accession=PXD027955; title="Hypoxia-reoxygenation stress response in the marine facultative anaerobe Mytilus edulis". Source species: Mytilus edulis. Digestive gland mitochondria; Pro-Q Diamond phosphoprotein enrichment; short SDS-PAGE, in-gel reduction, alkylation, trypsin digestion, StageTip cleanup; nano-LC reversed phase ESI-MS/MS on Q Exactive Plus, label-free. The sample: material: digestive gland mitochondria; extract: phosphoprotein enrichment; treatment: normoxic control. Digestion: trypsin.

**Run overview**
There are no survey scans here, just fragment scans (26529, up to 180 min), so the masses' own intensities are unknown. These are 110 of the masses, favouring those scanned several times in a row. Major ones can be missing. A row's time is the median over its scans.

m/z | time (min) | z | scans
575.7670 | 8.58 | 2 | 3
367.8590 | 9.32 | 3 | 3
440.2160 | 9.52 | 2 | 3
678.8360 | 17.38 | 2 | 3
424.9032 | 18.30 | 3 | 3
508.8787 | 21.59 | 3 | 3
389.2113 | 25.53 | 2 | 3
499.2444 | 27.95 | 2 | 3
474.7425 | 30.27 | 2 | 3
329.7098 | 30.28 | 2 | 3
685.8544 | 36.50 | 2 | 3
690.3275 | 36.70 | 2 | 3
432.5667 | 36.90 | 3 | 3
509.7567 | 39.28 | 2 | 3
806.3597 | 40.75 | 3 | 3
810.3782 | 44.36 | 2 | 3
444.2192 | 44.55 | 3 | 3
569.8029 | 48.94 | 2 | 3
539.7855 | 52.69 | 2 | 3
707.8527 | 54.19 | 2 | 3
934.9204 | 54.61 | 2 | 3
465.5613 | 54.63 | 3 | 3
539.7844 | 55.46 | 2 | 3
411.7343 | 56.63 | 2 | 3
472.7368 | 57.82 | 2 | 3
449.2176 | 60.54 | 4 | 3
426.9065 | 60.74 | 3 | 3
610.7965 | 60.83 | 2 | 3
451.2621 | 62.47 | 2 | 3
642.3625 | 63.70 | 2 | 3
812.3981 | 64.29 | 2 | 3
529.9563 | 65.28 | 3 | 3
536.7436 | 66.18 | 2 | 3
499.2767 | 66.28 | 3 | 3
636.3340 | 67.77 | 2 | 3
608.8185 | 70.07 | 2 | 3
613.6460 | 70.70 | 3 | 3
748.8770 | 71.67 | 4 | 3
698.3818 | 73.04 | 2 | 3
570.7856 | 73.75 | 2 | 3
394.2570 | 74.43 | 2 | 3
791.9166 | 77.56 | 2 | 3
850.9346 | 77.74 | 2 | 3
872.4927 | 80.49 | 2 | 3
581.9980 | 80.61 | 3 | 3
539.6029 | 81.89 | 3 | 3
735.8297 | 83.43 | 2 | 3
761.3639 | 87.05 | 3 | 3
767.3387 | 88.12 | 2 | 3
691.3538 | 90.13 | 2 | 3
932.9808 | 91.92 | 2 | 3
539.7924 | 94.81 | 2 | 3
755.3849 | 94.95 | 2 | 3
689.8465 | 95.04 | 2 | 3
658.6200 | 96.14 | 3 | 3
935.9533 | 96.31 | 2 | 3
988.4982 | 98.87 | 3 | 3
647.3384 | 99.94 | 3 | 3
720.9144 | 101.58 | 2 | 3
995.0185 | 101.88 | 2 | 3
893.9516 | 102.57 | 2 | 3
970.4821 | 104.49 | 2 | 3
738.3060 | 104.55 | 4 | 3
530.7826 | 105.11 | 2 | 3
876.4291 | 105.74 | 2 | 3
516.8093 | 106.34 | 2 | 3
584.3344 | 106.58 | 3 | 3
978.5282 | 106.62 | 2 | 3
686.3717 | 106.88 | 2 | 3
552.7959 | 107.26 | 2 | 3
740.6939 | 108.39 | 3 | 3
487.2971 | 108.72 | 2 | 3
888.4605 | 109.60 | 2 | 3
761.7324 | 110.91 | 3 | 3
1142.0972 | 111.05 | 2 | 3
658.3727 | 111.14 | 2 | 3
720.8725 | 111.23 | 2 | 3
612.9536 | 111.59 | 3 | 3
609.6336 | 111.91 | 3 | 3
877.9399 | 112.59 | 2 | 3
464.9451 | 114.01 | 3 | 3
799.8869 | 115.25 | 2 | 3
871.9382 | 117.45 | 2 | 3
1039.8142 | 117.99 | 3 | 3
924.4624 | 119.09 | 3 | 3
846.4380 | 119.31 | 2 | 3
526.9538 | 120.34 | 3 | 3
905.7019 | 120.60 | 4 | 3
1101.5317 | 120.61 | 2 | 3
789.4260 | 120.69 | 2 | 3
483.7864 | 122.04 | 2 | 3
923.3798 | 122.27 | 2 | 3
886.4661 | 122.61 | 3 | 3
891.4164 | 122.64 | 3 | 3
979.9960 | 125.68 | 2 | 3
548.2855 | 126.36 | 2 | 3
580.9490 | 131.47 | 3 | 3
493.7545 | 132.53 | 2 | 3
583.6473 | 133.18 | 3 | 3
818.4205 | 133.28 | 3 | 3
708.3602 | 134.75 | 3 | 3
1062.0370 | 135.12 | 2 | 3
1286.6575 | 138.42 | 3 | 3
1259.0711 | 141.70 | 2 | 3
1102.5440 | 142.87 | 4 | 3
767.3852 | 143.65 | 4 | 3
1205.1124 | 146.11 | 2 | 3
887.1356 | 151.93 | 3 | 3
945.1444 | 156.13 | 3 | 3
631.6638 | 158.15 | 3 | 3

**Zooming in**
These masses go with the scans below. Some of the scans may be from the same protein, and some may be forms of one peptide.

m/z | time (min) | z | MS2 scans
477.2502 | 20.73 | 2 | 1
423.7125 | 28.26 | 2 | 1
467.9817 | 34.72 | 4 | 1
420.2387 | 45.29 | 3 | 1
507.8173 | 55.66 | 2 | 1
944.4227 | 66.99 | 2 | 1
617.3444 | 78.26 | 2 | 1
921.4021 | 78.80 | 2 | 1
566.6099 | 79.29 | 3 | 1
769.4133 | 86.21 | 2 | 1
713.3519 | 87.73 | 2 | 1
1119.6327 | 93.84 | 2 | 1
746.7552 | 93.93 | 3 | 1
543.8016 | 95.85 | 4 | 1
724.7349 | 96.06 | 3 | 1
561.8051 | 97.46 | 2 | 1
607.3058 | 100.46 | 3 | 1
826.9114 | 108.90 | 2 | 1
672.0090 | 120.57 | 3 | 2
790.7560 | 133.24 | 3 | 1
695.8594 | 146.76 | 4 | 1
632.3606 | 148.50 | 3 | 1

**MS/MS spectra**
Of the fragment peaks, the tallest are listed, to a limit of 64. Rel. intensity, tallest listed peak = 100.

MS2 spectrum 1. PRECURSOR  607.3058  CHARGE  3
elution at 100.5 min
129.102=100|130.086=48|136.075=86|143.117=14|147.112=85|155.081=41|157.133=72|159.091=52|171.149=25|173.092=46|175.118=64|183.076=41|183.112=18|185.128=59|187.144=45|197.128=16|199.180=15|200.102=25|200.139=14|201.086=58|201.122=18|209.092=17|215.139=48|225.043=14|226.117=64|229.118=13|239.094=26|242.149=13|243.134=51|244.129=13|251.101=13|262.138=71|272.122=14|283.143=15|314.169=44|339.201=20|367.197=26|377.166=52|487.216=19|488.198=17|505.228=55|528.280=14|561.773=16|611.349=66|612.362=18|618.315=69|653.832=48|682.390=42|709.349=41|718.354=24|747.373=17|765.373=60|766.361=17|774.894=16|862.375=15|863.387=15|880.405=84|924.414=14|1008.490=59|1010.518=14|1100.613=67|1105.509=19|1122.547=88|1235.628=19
Fragment assignments:
147.112  y1 +K
262.138  y2 +D
377.166  y3 +D
505.228  y4 +Q
618.315  y5 +L
765.373  y6 +F
880.405  y7 +D
1008.490  y8 +K
1122.547  y9 +N
561.773  y9++
1235.628  y10 +I
653.832  y11++ +A
718.354  y12++ +E
774.894  y13++ +L
201.086  b2 +EA
272.122  b3 +A
129.102  y1-H2O
130.086  y1-NH3
487.216  y4-H2O
488.198  y4-NH3
747.373  y6-H2O
863.387  y7-NH3
1105.509  y9-NH3
709.349  y12-H2O++
183.076  b2-H2O
367.197  b4-H2O
173.092  a2
244.129  a3
157.133  AL-CO internal
185.128  AL internal
215.139  LE-CO internal
242.149  LQ internal
243.134  LE internal
Shortlist:
* EAALEAINKDFLQDDK, 99%
Probable second peptide in the scan: VVDYGWPAHLAPPLER/3 at m/z 607.32, with y1 175.118, b3 314.169, y5 611.349, y6 682.390, y10 1100.613

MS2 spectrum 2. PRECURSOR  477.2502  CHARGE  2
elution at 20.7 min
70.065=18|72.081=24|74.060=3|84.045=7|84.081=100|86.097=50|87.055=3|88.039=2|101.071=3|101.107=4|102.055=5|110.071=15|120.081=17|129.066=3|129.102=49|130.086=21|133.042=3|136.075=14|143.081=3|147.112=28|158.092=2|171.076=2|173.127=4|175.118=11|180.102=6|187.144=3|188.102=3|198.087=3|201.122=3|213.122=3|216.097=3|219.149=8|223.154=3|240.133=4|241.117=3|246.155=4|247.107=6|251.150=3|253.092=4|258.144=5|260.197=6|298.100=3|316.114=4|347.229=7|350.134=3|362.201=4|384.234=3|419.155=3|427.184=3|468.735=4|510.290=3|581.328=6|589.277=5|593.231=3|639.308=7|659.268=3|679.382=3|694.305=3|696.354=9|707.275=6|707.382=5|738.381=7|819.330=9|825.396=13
Fragment assignments:
147.112  y1 +K
260.197  y2 +L
347.229  y3 +S
510.290  y4 +Y
581.328  y5 +A
696.354  y6 +D
825.396  y7 +E
258.144  b2 +KE
694.305  b6
129.102  y1-H2O
130.086  y1-NH3
240.133  b2-H2O
241.117  b2-NH3
427.184  b4-NH3
101.107  a1
468.735  prec-NH3++
298.100  EDA-H2O internal
316.114  EDA internal
350.134  DAY internal
84.045  immonium E-H2O
84.081  immonium K-NH3
86.097  immonium L/I
88.039  immonium D
102.055  immonium E
136.075  immonium Y
Shortlist:
* KEDAYSLK, 99%

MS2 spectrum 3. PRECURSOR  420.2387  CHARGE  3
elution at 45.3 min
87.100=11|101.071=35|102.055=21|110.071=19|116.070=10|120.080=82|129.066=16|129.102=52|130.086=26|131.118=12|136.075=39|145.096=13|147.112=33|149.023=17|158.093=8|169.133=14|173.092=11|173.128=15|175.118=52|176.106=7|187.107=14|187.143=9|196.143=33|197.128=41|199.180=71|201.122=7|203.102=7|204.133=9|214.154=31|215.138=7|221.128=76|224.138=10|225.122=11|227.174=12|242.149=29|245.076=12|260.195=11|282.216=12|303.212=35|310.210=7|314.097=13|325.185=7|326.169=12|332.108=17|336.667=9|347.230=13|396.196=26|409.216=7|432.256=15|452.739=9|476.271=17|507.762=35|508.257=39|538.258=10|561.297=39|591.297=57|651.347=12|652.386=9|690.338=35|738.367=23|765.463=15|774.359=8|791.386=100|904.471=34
Fragment assignments:
175.118  y1 +R
303.212  y2 +K
432.256  y3 +E
561.297  y4 +E
690.338  y5 +E
791.386  y6 +T
396.196  y6++
904.471  y7 +I
452.739  y7++
227.174  b2 +LL
158.093  y1-NH3
336.667  y5-H2O++
774.359  y6-NH3
507.762  y8-H2O++
508.257  y8-NH3++
199.180  a2
101.071  immonium Q
102.055  immonium E
Shortlist:
* LLQITEEEKR, 99%

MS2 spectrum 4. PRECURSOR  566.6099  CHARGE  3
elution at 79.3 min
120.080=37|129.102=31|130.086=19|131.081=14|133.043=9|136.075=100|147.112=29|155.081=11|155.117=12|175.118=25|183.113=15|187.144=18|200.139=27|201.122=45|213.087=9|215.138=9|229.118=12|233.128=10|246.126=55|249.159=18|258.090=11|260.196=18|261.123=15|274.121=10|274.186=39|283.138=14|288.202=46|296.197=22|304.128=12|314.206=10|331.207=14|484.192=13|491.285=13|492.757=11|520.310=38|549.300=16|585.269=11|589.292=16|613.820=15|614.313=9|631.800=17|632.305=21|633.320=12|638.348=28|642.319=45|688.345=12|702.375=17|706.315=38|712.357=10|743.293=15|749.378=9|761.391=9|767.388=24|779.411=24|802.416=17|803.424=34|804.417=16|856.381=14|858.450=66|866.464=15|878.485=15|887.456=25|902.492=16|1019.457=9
Fragment assignments:
147.112  y1 +K
260.196  y2 +L
520.310  y4 +PY
779.411  y6 +C[Carbamidomethyl]V
878.485  y7 +V
631.800  y10++ +C[Carbamidomethyl]SH
688.345  y11++ +L
129.102  y1-H2O
130.086  y1-NH3
304.128  b3-H2O
131.081  a2
484.192  C[Carbamidomethyl]SHV internal
133.043  immonium C(cam)
136.075  immonium Y
632.305  y10++ iso1
Shortlist:
* GTYLC[Carbamidomethyl]SHVC[Carbamidomethyl]VPYLK as its M+1 isotope, 99%

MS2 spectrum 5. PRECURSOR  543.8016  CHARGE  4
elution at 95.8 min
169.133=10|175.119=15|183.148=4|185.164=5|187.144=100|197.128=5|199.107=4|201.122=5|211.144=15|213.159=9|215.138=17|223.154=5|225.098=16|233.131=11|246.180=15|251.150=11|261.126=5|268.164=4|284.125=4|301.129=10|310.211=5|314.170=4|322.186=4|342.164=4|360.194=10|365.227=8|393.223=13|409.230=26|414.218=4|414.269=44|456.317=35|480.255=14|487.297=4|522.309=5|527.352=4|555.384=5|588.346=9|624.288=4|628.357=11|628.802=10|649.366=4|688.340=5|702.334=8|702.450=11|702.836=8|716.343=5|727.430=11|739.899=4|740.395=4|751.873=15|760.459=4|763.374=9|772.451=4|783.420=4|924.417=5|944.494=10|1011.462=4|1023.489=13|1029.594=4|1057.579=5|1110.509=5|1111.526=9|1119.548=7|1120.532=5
Fragment assignments:
246.180  y2 +VK
456.317  y4 +PL
555.384  y5 +V
702.450  y6 +F
739.899  y13++
783.420  y14++ +S
215.138  b2 +TI
197.128  b2-H2O
268.164  b3-H2O
480.255  b10-H2O++
187.144  a2
284.125  PAD internal
310.211  VPL internal
322.186  ALH internal
393.223  AALH internal
740.395  y13++ iso1
Shortlist:
* TIAALHSPADLENHFVPLVK, 90%

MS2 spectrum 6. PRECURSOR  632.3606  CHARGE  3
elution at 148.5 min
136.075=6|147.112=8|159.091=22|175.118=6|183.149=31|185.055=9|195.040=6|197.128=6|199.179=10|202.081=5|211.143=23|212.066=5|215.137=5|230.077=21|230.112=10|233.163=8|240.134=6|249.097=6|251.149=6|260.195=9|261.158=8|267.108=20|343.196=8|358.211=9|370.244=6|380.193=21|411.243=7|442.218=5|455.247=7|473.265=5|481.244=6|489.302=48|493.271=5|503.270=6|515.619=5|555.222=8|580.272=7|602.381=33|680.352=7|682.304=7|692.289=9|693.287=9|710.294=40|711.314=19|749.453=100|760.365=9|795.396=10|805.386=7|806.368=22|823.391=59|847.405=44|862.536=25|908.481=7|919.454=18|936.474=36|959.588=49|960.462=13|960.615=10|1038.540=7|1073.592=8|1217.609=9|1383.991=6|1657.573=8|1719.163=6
Fragment assignments:
147.112  y1 +K
260.195  y2 +L
489.302  y4 +TQ
602.381  y5 +L
749.453  y6 +F
862.536  y7 +L
959.588  y8 +P
230.077  b2 +DN
823.391  b7
936.474  b8 +L
370.244  y3-H2O
212.066  b2-H2O
693.287  b6-NH3
805.386  b7-H2O
806.368  b7-NH3
919.454  b8-NH3
202.081  a2
795.396  a7
908.481  a8
183.149  LP-CO internal
197.128  TI-H2O internal
211.143  LP internal
215.137  TI internal
230.112  TQ internal
233.163  LF-CO internal
249.097  EH-H2O internal
251.149  HL internal
261.158  LF internal
267.108  EH internal
343.196  LTQ internal
358.211  PLF internal
380.193  IEH internal
Shortlist:
* DNTIEHLLPLFLTQLK, 99%

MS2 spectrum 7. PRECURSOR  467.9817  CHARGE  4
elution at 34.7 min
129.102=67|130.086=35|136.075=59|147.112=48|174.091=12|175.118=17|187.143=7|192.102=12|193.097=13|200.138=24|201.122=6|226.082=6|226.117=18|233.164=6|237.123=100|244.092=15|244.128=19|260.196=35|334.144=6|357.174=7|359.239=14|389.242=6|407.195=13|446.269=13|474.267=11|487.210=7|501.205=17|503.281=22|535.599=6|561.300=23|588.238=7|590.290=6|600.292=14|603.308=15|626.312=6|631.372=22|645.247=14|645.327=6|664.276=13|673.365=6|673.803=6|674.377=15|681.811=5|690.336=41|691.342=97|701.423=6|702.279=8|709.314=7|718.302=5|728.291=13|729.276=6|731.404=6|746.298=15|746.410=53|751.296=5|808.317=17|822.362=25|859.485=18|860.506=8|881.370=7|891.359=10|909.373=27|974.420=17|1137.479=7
Fragment assignments:
147.112  y1 +K
260.196  y2 +L
389.242  y3 +E
503.281  y4 +N
631.372  y5 +K
859.485  y7 +ID
535.599  y14+++
909.373  b8
129.102  y1-H2O
130.086  y1-NH3
891.359  b8-H2O
237.123  a2
881.370  a8
357.174  NEL internal
487.210  DKNE internal
501.205  DRDN internal
136.075  immonium Y
Shortlist:
* TYDRDNSGTIDKNELK, 99%
Probable second peptide in the scan: SGVSEDALR/2 at m/z 467.24, with y1 175.118, b3 244.128, y3 359.239, y4 474.267, y5 603.308, y6 690.336

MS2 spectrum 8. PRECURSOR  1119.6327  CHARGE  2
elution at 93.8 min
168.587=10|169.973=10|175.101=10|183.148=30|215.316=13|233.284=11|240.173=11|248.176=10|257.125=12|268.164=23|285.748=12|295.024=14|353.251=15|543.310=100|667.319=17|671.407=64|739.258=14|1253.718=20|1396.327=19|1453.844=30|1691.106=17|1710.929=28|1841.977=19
Fragment assignments:
543.310  y5
671.407  y6 +K
1253.718  y11
1453.844  y13 +SL
1710.929  y15 +EQ
268.164  b3 +LGP
240.173  a3
257.125  QQ internal
Shortlist:
* LGPIFEQSLVQQQVKPALDK, 90%

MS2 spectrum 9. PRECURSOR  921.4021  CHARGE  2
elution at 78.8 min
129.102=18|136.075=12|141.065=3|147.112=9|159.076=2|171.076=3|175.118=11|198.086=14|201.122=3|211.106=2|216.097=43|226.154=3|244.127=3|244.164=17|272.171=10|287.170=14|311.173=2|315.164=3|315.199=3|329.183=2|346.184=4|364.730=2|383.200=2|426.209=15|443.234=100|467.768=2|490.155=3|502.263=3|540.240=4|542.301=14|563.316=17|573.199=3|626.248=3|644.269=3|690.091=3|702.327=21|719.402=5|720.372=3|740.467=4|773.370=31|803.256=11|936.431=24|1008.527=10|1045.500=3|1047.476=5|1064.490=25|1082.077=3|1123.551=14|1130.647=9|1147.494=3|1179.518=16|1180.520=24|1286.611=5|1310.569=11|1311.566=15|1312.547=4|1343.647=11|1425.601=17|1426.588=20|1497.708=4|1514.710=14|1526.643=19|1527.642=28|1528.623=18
Fragment assignments:
175.118  y1 +R
346.184  y3 +GN
443.234  y4 +P
542.301  y5 +V
702.327  y6 +C[Carbamidomethyl]
773.370  y7 +A
936.431  y8 +Y
1064.490  y9 +Q
1179.518  y10 +D
1310.569  y11 +M
1526.643  y13 +TD
159.076  b2 +AS
216.097  b3 +G
315.164  b4 +V
426.209  y4-NH3
141.065  b2-H2O
198.086  b3-H2O
644.269  b7-H2O
287.170  a4
201.122  VT internal
244.127  SGV internal
490.155  DMDQ internal
136.075  immonium Y
1180.520  y10 iso1
1311.566  y11 iso1
1527.642  y13 iso1
Shortlist:
* ASGVTDMDQYAC[Carbamidomethyl]VPGNR as its M+1 isotope, 99%

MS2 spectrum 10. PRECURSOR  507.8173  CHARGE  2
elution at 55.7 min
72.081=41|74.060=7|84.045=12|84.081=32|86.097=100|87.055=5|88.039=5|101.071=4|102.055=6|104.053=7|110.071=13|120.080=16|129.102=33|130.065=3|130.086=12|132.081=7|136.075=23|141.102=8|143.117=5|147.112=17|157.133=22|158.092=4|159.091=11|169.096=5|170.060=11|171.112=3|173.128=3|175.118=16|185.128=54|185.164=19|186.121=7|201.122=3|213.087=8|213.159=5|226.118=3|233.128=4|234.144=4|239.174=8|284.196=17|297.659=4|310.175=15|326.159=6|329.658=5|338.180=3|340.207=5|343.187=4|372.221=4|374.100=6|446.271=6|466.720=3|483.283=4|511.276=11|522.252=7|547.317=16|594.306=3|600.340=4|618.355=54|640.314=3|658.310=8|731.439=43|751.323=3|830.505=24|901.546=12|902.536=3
Fragment assignments:
175.118  y1 +R
446.271  y4 +TVA
547.317  y5 +T
618.355  y6 +A
731.439  y7 +I
830.505  y8 +V
901.546  y9 +A
185.128  b2 +IA
284.196  b3 +V
158.092  y1-NH3
600.340  y6-H2O
157.133  a2
143.117  AV-CO internal
171.112  AV internal
173.128  TV-CO internal
185.164  VI-CO internal
201.122  TV internal
213.159  VI internal
72.081  immonium V
74.060  immonium T
86.097  immonium L/I
Shortlist:
* IAVIATTVAR, 99%

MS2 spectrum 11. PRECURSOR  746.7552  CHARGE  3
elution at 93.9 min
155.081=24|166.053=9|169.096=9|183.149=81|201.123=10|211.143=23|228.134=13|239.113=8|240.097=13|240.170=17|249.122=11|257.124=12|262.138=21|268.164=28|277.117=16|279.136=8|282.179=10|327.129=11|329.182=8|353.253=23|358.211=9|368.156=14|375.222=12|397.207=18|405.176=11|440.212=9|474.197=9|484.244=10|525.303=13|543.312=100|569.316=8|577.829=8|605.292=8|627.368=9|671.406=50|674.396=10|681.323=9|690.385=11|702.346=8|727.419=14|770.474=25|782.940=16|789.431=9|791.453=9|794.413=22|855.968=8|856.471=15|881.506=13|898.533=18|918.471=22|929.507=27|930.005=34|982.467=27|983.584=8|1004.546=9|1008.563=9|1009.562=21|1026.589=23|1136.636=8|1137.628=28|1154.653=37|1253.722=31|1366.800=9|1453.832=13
The same neutral mass as scan 8, in a different charge state and at about the same time. Recurring here: scan 8's b3, y5, y6, y11 and y13.
Fragment assignments:
262.138  y2 +DK
375.222  y3 +L
543.312  y5 +PA
671.406  y6 +K
770.474  y7 +V
898.533  y8 +Q
1026.589  y9 +Q
1154.653  y10 +Q
577.829  y10++
1253.722  y11 +V
627.368  y11++
1366.800  y12 +L
1453.832  y13 +S
727.419  y13++
791.453  y14++ +Q
855.968  y15++ +E
929.507  y16++ +F
268.164  b3 +LGP
525.303  y5-H2O
881.506  y8-NH3
1009.562  y9-NH3
1136.636  y10-H2O
1137.628  y10-NH3
569.316  y10-NH3++
782.940  y14-NH3++
240.170  a3
155.081  GP internal
169.096  PA internal
183.149  PI-CO internal
201.123  SL internal
211.143  PI internal
228.134  VQ internal
249.122  FE-CO internal
257.124  QQ internal
277.117  FE internal
282.179  PAL internal
329.182  QSL internal
358.211  PIF internal
397.207  PALD internal
405.176  FEQ internal
702.346  PIFEQS internal
856.471  y15++ iso1
930.005  y16++ iso1
Shortlist:
* LGPIFEQSLVQQQVKPALDK, 99%

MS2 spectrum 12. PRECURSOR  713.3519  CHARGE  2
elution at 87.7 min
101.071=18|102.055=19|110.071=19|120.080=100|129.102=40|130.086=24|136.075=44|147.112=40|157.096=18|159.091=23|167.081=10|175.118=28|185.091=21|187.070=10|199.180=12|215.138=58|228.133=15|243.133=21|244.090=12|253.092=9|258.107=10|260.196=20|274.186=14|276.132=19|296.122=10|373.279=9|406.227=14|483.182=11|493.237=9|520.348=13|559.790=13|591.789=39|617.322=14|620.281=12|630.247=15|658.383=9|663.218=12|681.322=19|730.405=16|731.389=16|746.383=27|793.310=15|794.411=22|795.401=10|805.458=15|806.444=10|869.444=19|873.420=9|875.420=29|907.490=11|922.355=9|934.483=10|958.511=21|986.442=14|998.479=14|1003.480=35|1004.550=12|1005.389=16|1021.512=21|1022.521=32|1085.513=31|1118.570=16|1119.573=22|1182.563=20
Fragment assignments:
147.112  y1 +K
406.227  y4 +GTT
681.322  y6 +M[Oxidation]Q
794.411  y7 +I
907.490  y8 +I
1022.521  y9 +D
276.132  b3 +AGF
129.102  y1-H2O
130.086  y1-NH3
617.322  y6-CH4SO
730.405  y7-CH4SO
958.511  y9-CH4SO
101.071  a2
120.080  immonium F
Shortlist:
* AGFQDIIM[Oxidation]QGTTK, 99%

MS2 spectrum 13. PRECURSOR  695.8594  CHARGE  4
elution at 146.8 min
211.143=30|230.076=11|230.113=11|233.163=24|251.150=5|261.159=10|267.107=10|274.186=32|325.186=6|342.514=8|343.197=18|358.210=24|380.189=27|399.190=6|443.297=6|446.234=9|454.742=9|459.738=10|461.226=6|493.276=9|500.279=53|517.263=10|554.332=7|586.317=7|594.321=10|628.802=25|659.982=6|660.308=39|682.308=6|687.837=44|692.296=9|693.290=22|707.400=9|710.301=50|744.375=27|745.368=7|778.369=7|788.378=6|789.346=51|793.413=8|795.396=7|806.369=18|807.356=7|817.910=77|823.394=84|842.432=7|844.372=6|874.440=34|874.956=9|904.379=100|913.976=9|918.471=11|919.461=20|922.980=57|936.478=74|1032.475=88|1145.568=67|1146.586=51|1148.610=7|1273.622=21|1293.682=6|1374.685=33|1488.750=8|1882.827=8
Compared with scan 6, this peptide measures about 885.35 Da heavier. The peaks in common include that scan's b2, b7 and b8. Moved by the same mass: scan 6's y1 to 1032.475 (y8 here), y2 to 1145.568 (y9 here).
Fragment assignments:
274.186  y2 +VR
500.279  y4 +PE
660.308  y5 +C[Carbamidomethyl]
789.346  y6 +E
904.379  y7 +D
1032.475  y8 +K
1145.568  y9 +L
1273.622  y10 +Q
1374.685  y11 +T
687.837  y11++
744.375  y12++ +L
817.910  y13++ +F
874.440  y14++ +L
922.980  y15++ +P
230.076  b2 +DN
710.301  b6
823.394  b7 +L
936.478  b8 +L
517.263  b9++ +P
1293.682  b11 +LF
793.413  b20+++
628.802  y10-NH3++
913.976  y15-H2O++
692.296  b6-H2O
693.290  b6-NH3
806.369  b7-NH3
918.471  b8-H2O
919.461  b8-NH3
459.738  b8-H2O++
682.308  a6
795.396  a7
211.143  LP internal
230.113  TQ internal
233.163  LF-CO internal
251.150  HL internal
261.159  LF internal
267.107  EH internal
325.186  LTQ-H2O internal
343.197  LTQ internal
358.210  PLF internal
380.189  IEH internal
493.276  IEHL internal
Shortlist:
* DNTIEHLLPLFLTQLKDEC[Carbamidomethyl]PEVR, 99%

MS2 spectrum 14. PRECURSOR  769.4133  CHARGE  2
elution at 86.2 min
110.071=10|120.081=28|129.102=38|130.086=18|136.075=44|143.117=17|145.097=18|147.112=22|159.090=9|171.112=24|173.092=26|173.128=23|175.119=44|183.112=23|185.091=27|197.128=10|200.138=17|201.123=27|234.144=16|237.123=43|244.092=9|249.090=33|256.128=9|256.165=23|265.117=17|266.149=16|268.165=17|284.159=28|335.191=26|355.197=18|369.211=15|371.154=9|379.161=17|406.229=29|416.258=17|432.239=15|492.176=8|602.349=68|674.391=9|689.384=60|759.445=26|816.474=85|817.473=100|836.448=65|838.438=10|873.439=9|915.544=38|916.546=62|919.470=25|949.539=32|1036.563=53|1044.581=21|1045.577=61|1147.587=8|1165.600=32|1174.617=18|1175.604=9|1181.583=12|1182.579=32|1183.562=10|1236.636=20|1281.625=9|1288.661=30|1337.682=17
Fragment assignments:
147.112  y1 +K
234.144  y2 +S
335.191  y3 +T
406.229  y4 +A
602.349  y6 +PV
689.384  y7 +S
836.448  y8 +F
949.539  y9 +L
1036.563  y10 +S
1165.600  y11 +E
1236.636  y12 +A
1337.682  y13 +T
201.123  b2 +VT
129.102  y1-H2O
130.086  y1-NH3
1147.587  y11-H2O
183.112  b2-H2O
284.159  b3-H2O
355.197  b4-H2O
173.128  a2
268.165  PVA internal
369.211  PVAT internal
120.081  immonium F
Shortlist:
* VTTAESLFSPVATSK, 90%
Probable second peptide in the scan: M[Oxidation]TNEEVGPFVAGLR/2 at m/z 768.38, with y1 175.119, b2 249.090, y4 416.258, b4 492.176, y7 759.445, y8 816.474, y9 915.544, y10 1044.581

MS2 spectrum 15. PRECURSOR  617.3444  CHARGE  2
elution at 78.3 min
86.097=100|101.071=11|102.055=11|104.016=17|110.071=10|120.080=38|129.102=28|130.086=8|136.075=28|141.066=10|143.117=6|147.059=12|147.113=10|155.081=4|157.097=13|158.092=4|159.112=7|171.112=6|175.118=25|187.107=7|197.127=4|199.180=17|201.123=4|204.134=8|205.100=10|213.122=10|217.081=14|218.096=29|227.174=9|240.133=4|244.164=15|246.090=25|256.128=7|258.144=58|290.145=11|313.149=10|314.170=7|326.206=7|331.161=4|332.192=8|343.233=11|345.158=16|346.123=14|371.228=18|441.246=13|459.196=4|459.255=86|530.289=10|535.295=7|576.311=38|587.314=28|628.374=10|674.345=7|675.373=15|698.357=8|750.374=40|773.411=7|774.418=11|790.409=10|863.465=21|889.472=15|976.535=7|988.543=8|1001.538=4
Fragment assignments:
147.113  y1 +K
204.134  y2 +G
459.255  y5 +PGT
530.289  y6 +A
587.314  y7 +G
750.374  y8 +Y
863.465  y9 +L
976.535  y10 +L
258.144  b3 +SGL
371.228  b4 +L
129.102  y1-H2O
130.086  y1-NH3
187.107  y2-NH3
441.246  y5-H2O
240.133  b3-H2O
343.233  a4
143.117  GL-CO internal
155.081  PG internal
171.112  GL internal
199.180  LL-CO internal
227.174  LL internal
256.128  PGT internal
313.149  PGTG internal
86.097  immonium L/I
136.075  immonium Y
Shortlist:
* SGLLLYGAPGTGK, 99%

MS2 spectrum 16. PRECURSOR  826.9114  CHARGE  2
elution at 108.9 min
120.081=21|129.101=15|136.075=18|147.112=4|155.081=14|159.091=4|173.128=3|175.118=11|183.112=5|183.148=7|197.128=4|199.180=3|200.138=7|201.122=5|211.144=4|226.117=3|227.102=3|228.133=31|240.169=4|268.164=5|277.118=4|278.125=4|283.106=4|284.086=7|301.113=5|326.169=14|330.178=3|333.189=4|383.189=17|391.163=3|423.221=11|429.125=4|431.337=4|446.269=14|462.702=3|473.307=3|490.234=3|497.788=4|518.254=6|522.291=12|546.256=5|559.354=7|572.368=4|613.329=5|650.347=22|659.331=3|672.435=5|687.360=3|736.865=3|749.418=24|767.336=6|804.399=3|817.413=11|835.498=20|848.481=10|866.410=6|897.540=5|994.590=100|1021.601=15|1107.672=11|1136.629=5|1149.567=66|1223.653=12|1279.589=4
Fragment assignments:
175.118  y1 +R
333.189  y3 +TG
446.269  y4 +L
559.354  y5 +I
672.435  y6 +I
835.498  y7 +Y
1021.601  y9 +SV
1136.629  y10 +D
1223.653  y11 +S
301.113  b3 +QGD
283.106  b3-H2O
284.086  b3-NH3
817.413  prec-H2O++
136.075  immonium Y
Shortlist:
* QGDQSDSVYIILTGR as its M+1 isotope, 90%

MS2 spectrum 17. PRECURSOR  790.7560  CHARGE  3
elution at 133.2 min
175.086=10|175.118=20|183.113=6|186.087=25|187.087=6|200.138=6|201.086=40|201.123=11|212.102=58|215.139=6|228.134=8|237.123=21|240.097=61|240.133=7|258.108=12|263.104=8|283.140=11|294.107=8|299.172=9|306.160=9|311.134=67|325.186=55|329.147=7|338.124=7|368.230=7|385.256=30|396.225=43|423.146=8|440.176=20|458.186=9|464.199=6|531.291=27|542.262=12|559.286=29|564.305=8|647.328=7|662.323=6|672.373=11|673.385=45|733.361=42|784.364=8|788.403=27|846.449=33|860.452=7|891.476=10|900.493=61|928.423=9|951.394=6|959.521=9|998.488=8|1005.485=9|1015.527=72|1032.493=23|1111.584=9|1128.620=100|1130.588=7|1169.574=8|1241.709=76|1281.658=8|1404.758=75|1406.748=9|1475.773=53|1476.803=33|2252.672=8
Fragment assignments:
175.118  y1 +R
385.256  y3 +PL
673.385  y5 +C[Carbamidomethyl]K
788.403  y6 +D
1015.527  y8 +NI
1128.620  y9 +L
1241.709  y10 +I
1404.758  y11 +Y
900.493  y15++
258.108  b2 +EQ
329.147  b3 +A
458.186  b4 +E
368.230  y3-NH3
1111.584  y9-NH3
891.476  y15-H2O++
240.097  b2-H2O
311.134  b3-H2O
440.176  b4-H2O
200.138  NL-CO internal
201.086  AE internal
212.102  PN internal
228.134  NL internal
299.172  NLA internal
325.186  IPN internal
396.225  PNLA internal
559.286  PNLAY internal
672.373  PNLAYI internal
Shortlist:
* EQAEIPNLAYILNIDC[Carbamidomethyl]KPLR, 99%

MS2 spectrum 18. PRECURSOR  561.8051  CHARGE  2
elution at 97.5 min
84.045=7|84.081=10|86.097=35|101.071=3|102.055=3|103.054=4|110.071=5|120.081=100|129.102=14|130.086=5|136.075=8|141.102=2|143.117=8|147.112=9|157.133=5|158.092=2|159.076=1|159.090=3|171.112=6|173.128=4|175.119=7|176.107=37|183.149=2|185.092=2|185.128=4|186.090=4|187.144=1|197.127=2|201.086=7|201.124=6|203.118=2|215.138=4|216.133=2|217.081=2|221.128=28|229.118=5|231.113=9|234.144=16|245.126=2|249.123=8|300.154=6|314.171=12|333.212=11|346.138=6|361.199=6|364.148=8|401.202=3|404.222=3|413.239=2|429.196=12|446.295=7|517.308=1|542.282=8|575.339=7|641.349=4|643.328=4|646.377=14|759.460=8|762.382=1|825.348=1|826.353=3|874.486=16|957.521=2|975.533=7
Fragment assignments:
147.112  y1 +K
234.144  y2 +S
333.212  y3 +V
446.295  y4 +L
575.339  y5 +E
646.377  y6 +A
759.460  y7 +L
874.486  y8 +D
975.533  y9 +T
249.123  b2 +FT
364.148  b3 +D
129.102  y1-H2O
130.086  y1-NH3
216.133  y2-H2O
957.521  y9-H2O
231.113  b2-H2O
346.138  b3-H2O
221.128  a2
157.133  LA-CO internal
185.128  LA internal
201.086  AE internal
201.124  DL-CO internal
217.081  TD internal
229.118  DL internal
300.154  DLA internal
314.171  LAE internal
401.202  TDLA internal
413.239  AELV internal
429.196  DLAE internal
84.045  immonium E-H2O
84.081  immonium K-NH3
86.097  immonium L/I
102.055  immonium E
120.081  immonium F
Shortlist:
* FTDLAELVSK, 99%

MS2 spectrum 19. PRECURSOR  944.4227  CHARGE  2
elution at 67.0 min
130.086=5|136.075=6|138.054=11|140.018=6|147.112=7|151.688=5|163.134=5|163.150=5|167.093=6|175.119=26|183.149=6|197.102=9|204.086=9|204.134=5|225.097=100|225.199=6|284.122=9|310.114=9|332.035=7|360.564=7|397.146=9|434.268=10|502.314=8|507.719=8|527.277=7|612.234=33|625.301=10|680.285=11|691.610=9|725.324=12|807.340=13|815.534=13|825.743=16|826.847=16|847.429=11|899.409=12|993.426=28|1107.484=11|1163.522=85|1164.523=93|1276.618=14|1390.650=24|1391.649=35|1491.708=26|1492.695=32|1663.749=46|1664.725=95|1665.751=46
Fragment assignments:
175.119  y1 +R
807.340  y6
993.426  y7 +W
1163.522  y9 +GL
1276.618  y10 +I
1390.650  y11 +N
1491.708  y12 +T
1663.749  y14 +GD
225.097  b2 +SH
397.146  b4 +GD
612.234  b6 +TN
725.324  b7 +I
197.102  a2
310.114  HGD internal
1164.523  y9 iso1
1391.649  y11 iso1
Shortlist:
* SHGDTNIGLWQQC[Carbamidomethyl]TDR, 99%

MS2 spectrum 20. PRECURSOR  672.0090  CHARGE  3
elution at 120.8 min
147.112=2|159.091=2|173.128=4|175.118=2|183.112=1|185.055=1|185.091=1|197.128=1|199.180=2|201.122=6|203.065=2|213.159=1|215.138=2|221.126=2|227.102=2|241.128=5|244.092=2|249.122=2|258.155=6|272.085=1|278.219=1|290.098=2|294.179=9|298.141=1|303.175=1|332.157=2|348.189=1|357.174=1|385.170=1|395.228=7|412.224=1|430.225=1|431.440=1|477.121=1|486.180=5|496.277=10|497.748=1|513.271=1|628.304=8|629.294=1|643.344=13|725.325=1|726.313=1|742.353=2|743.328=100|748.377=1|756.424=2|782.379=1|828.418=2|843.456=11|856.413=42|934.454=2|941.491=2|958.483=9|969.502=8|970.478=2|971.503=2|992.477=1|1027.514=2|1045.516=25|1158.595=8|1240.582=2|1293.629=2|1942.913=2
Fragment assignments:
147.112  y1 +K
294.179  y2 +F
395.228  y3 +T
496.277  y4 +T
643.344  y5 +F
756.424  y6 +L
843.456  y7 +S
958.483  y8 +D
1045.516  y9 +S
1158.595  y10 +L
258.155  b2 +TR
513.271  b5 +PSA
628.304  b6 +D
743.328  b7 +D
856.413  b8 +I
969.502  b9 +L
934.454  b17++
1027.514  y9-H2O
241.128  b2-NH3
725.325  b7-H2O
1240.582  b12-H2O
828.418  a8
173.128  LS-CO internal
183.112  LS-H2O internal
185.055  SD-H2O internal
185.091  PS internal
201.122  LS internal
203.065  SD internal
221.126  FT-CO internal
249.122  FT internal
272.085  SDS-H2O internal
290.098  SDS internal
348.189  SLF internal
486.180  PSADD internal
Shortlist:
* TRPSADDILSDSLFTTFK, 99%

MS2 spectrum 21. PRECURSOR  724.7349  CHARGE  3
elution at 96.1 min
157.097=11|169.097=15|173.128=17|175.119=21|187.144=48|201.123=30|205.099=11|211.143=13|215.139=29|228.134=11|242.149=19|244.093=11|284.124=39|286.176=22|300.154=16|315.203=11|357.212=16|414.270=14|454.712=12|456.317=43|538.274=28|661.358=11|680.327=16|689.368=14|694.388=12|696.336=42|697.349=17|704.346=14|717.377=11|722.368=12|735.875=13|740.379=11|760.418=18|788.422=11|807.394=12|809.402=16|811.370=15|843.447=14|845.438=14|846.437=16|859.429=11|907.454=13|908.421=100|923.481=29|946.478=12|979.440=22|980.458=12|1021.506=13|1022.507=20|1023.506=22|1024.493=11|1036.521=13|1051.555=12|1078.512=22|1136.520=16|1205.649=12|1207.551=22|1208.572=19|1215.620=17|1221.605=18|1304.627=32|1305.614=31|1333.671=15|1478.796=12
Fragment assignments:
456.317  y4
1478.796  y13
215.139  b2 +TI
286.176  b3 +A
357.212  b4 +A
694.388  b7 +LHS
1333.671  b13
735.875  b14++ +H
809.402  b15++ +F
187.144  a2
284.124  PAD internal
300.154  ADL internal
Shortlist:
* TIAALHSPADLENHFVPLVK, 90%

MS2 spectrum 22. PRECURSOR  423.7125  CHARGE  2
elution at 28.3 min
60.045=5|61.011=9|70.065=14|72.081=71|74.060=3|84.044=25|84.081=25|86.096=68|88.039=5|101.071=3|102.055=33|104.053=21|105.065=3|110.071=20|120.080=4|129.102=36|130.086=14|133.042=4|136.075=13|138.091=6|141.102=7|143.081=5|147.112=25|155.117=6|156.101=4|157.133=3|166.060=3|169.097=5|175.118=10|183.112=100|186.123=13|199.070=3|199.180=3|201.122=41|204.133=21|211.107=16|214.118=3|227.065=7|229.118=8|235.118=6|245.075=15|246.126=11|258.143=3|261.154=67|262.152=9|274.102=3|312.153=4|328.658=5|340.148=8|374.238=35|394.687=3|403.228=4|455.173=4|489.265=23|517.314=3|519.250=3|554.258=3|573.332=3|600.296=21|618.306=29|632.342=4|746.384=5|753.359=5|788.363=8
Fragment assignments:
147.112  y1 +K
204.133  y2 +G
261.154  y3 +G
374.238  y4 +L
489.265  y5 +D
618.306  y6 +E
229.118  b2 +EV
129.102  y1-H2O
130.086  y1-NH3
186.123  y2-H2O
600.296  y6-H2O
211.107  b2-H2O
340.148  b3-H2O
455.173  b4-H2O
102.055  a1
201.122  a2
227.065  ED-H2O internal
245.075  ED internal
72.081  immonium V
84.044  immonium E-H2O
84.081  immonium K-NH3
86.096  immonium L/I
88.039  immonium D
Shortlist:
* EVEDLGGK, 99%

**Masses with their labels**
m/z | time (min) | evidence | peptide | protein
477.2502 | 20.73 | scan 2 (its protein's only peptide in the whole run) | KEDAYSLK | BNIP3 (A0A8S3U989) (rests on one peptide)
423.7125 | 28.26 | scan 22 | EVEDLGGK | Hydroxysteroid dehydrogenase-like protein 2 (A0A8S3U654)
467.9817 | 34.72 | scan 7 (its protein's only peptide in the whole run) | TYDRDNSGTIDKNELK | PDCD6 (A0A8S3Q8U1) (rests on one peptide)
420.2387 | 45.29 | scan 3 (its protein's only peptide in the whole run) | LLQITEEEKR | LtaE (A0A8S3RGH4) (rests on one peptide)
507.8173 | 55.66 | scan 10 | IAVIATTVAR | Peroxisomal ATPase PEX1 (A0A8S3SNT2)
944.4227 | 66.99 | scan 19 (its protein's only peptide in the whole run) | SHGDTNIGLWQQC[Carbamidomethyl]TDR | Uncharacterized protein (A0A8S3R9C1) (rests on one peptide)
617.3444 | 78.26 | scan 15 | SGLLLYGAPGTGK | Peroxisomal ATPase PEX1 (A0A8S3SNT2)
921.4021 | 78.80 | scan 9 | ASGVTDMDQYAC[Carbamidomethyl]VPGNR as its M+1 isotope | Hydroxysteroid dehydrogenase-like protein 2 (A0A8S3U654)
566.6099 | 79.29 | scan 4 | GTYLC[Carbamidomethyl]SHVC[Carbamidomethyl]VPYLK as its M+1 isotope | Hydroxysteroid dehydrogenase-like protein 2 (A0A8S3U654)
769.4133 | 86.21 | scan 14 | VTTAESLFSPVATSK | Peroxisomal ATPase PEX1 (A0A8S3SNT2)
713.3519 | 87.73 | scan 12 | AGFQDIIM[Oxidation]QGTTK | non-specific serine/threonine protein kinase (A0A8S3R7B0)
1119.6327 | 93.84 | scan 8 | LGPIFEQSLVQQQVKPALDK | PPP2R1 (A0A8S3R522)
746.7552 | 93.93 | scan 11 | LGPIFEQSLVQQQVKPALDK | PPP2R1 (A0A8S3R522)
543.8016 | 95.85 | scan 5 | TIAALHSPADLENHFVPLVK | PPP2R1 (A0A8S3R522)
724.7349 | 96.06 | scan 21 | TIAALHSPADLENHFVPLVK | PPP2R1 (A0A8S3R522)
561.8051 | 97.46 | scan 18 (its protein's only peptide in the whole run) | FTDLAELVSK | NTE (A0A8S3R928) (rests on one peptide)
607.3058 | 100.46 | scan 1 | EAALEAINKDFLQDDK | AIF1 (A0A8S3SW58)
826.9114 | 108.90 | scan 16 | QGDQSDSVYIILTGR as its M+1 isotope | lysophospholipase (A0A8S3REG6)
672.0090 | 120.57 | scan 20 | TRPSADDILSDSLFTTFK | non-specific serine/threonine protein kinase (A0A8S3R7B0)
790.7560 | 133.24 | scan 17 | EQAEIPNLAYILNIDC[Carbamidomethyl]KPLR | Peroxisomal ATPase PEX1 (A0A8S3SNT2)
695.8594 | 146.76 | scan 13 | DNTIEHLLPLFLTQLKDEC[Carbamidomethyl]PEVR | PPP2R1 (A0A8S3R522)
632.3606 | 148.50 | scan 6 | DNTIEHLLPLFLTQLK | PPP2R1 (A0A8S3R522)

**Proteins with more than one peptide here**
- Scans 4, 9 and 22: 3 peptides of Hydroxysteroid dehydrogenase-like protein 2 (MEDL_53305, A0A8S3U654). These scans cover residues 60-67, 128-141 and 266-282 of its 410 residues.
- Scans 5, 6, 8, 11, 13 and 21: 4 peptides of PPP2R1 (MEDL_18383, A0A8S3R522). These scans cover residues 115-134, 360-382 and 548-567 of its 630 residues.
- Scans 10, 14, 15 and 17: 4 peptides of Peroxisomal ATPase PEX1 (MEDL_33243, A0A8S3SNT2). These scans cover residues 669-688, 761-770, 932-944 and 1209-1223 of its 1286 residues.
- Scans 12 and 20: 2 peptides of non-specific serine/threonine protein kinase (MEDL_17241, A0A8S3R7B0). These scans cover residues 254-271 and 293-305 of its 465 residues.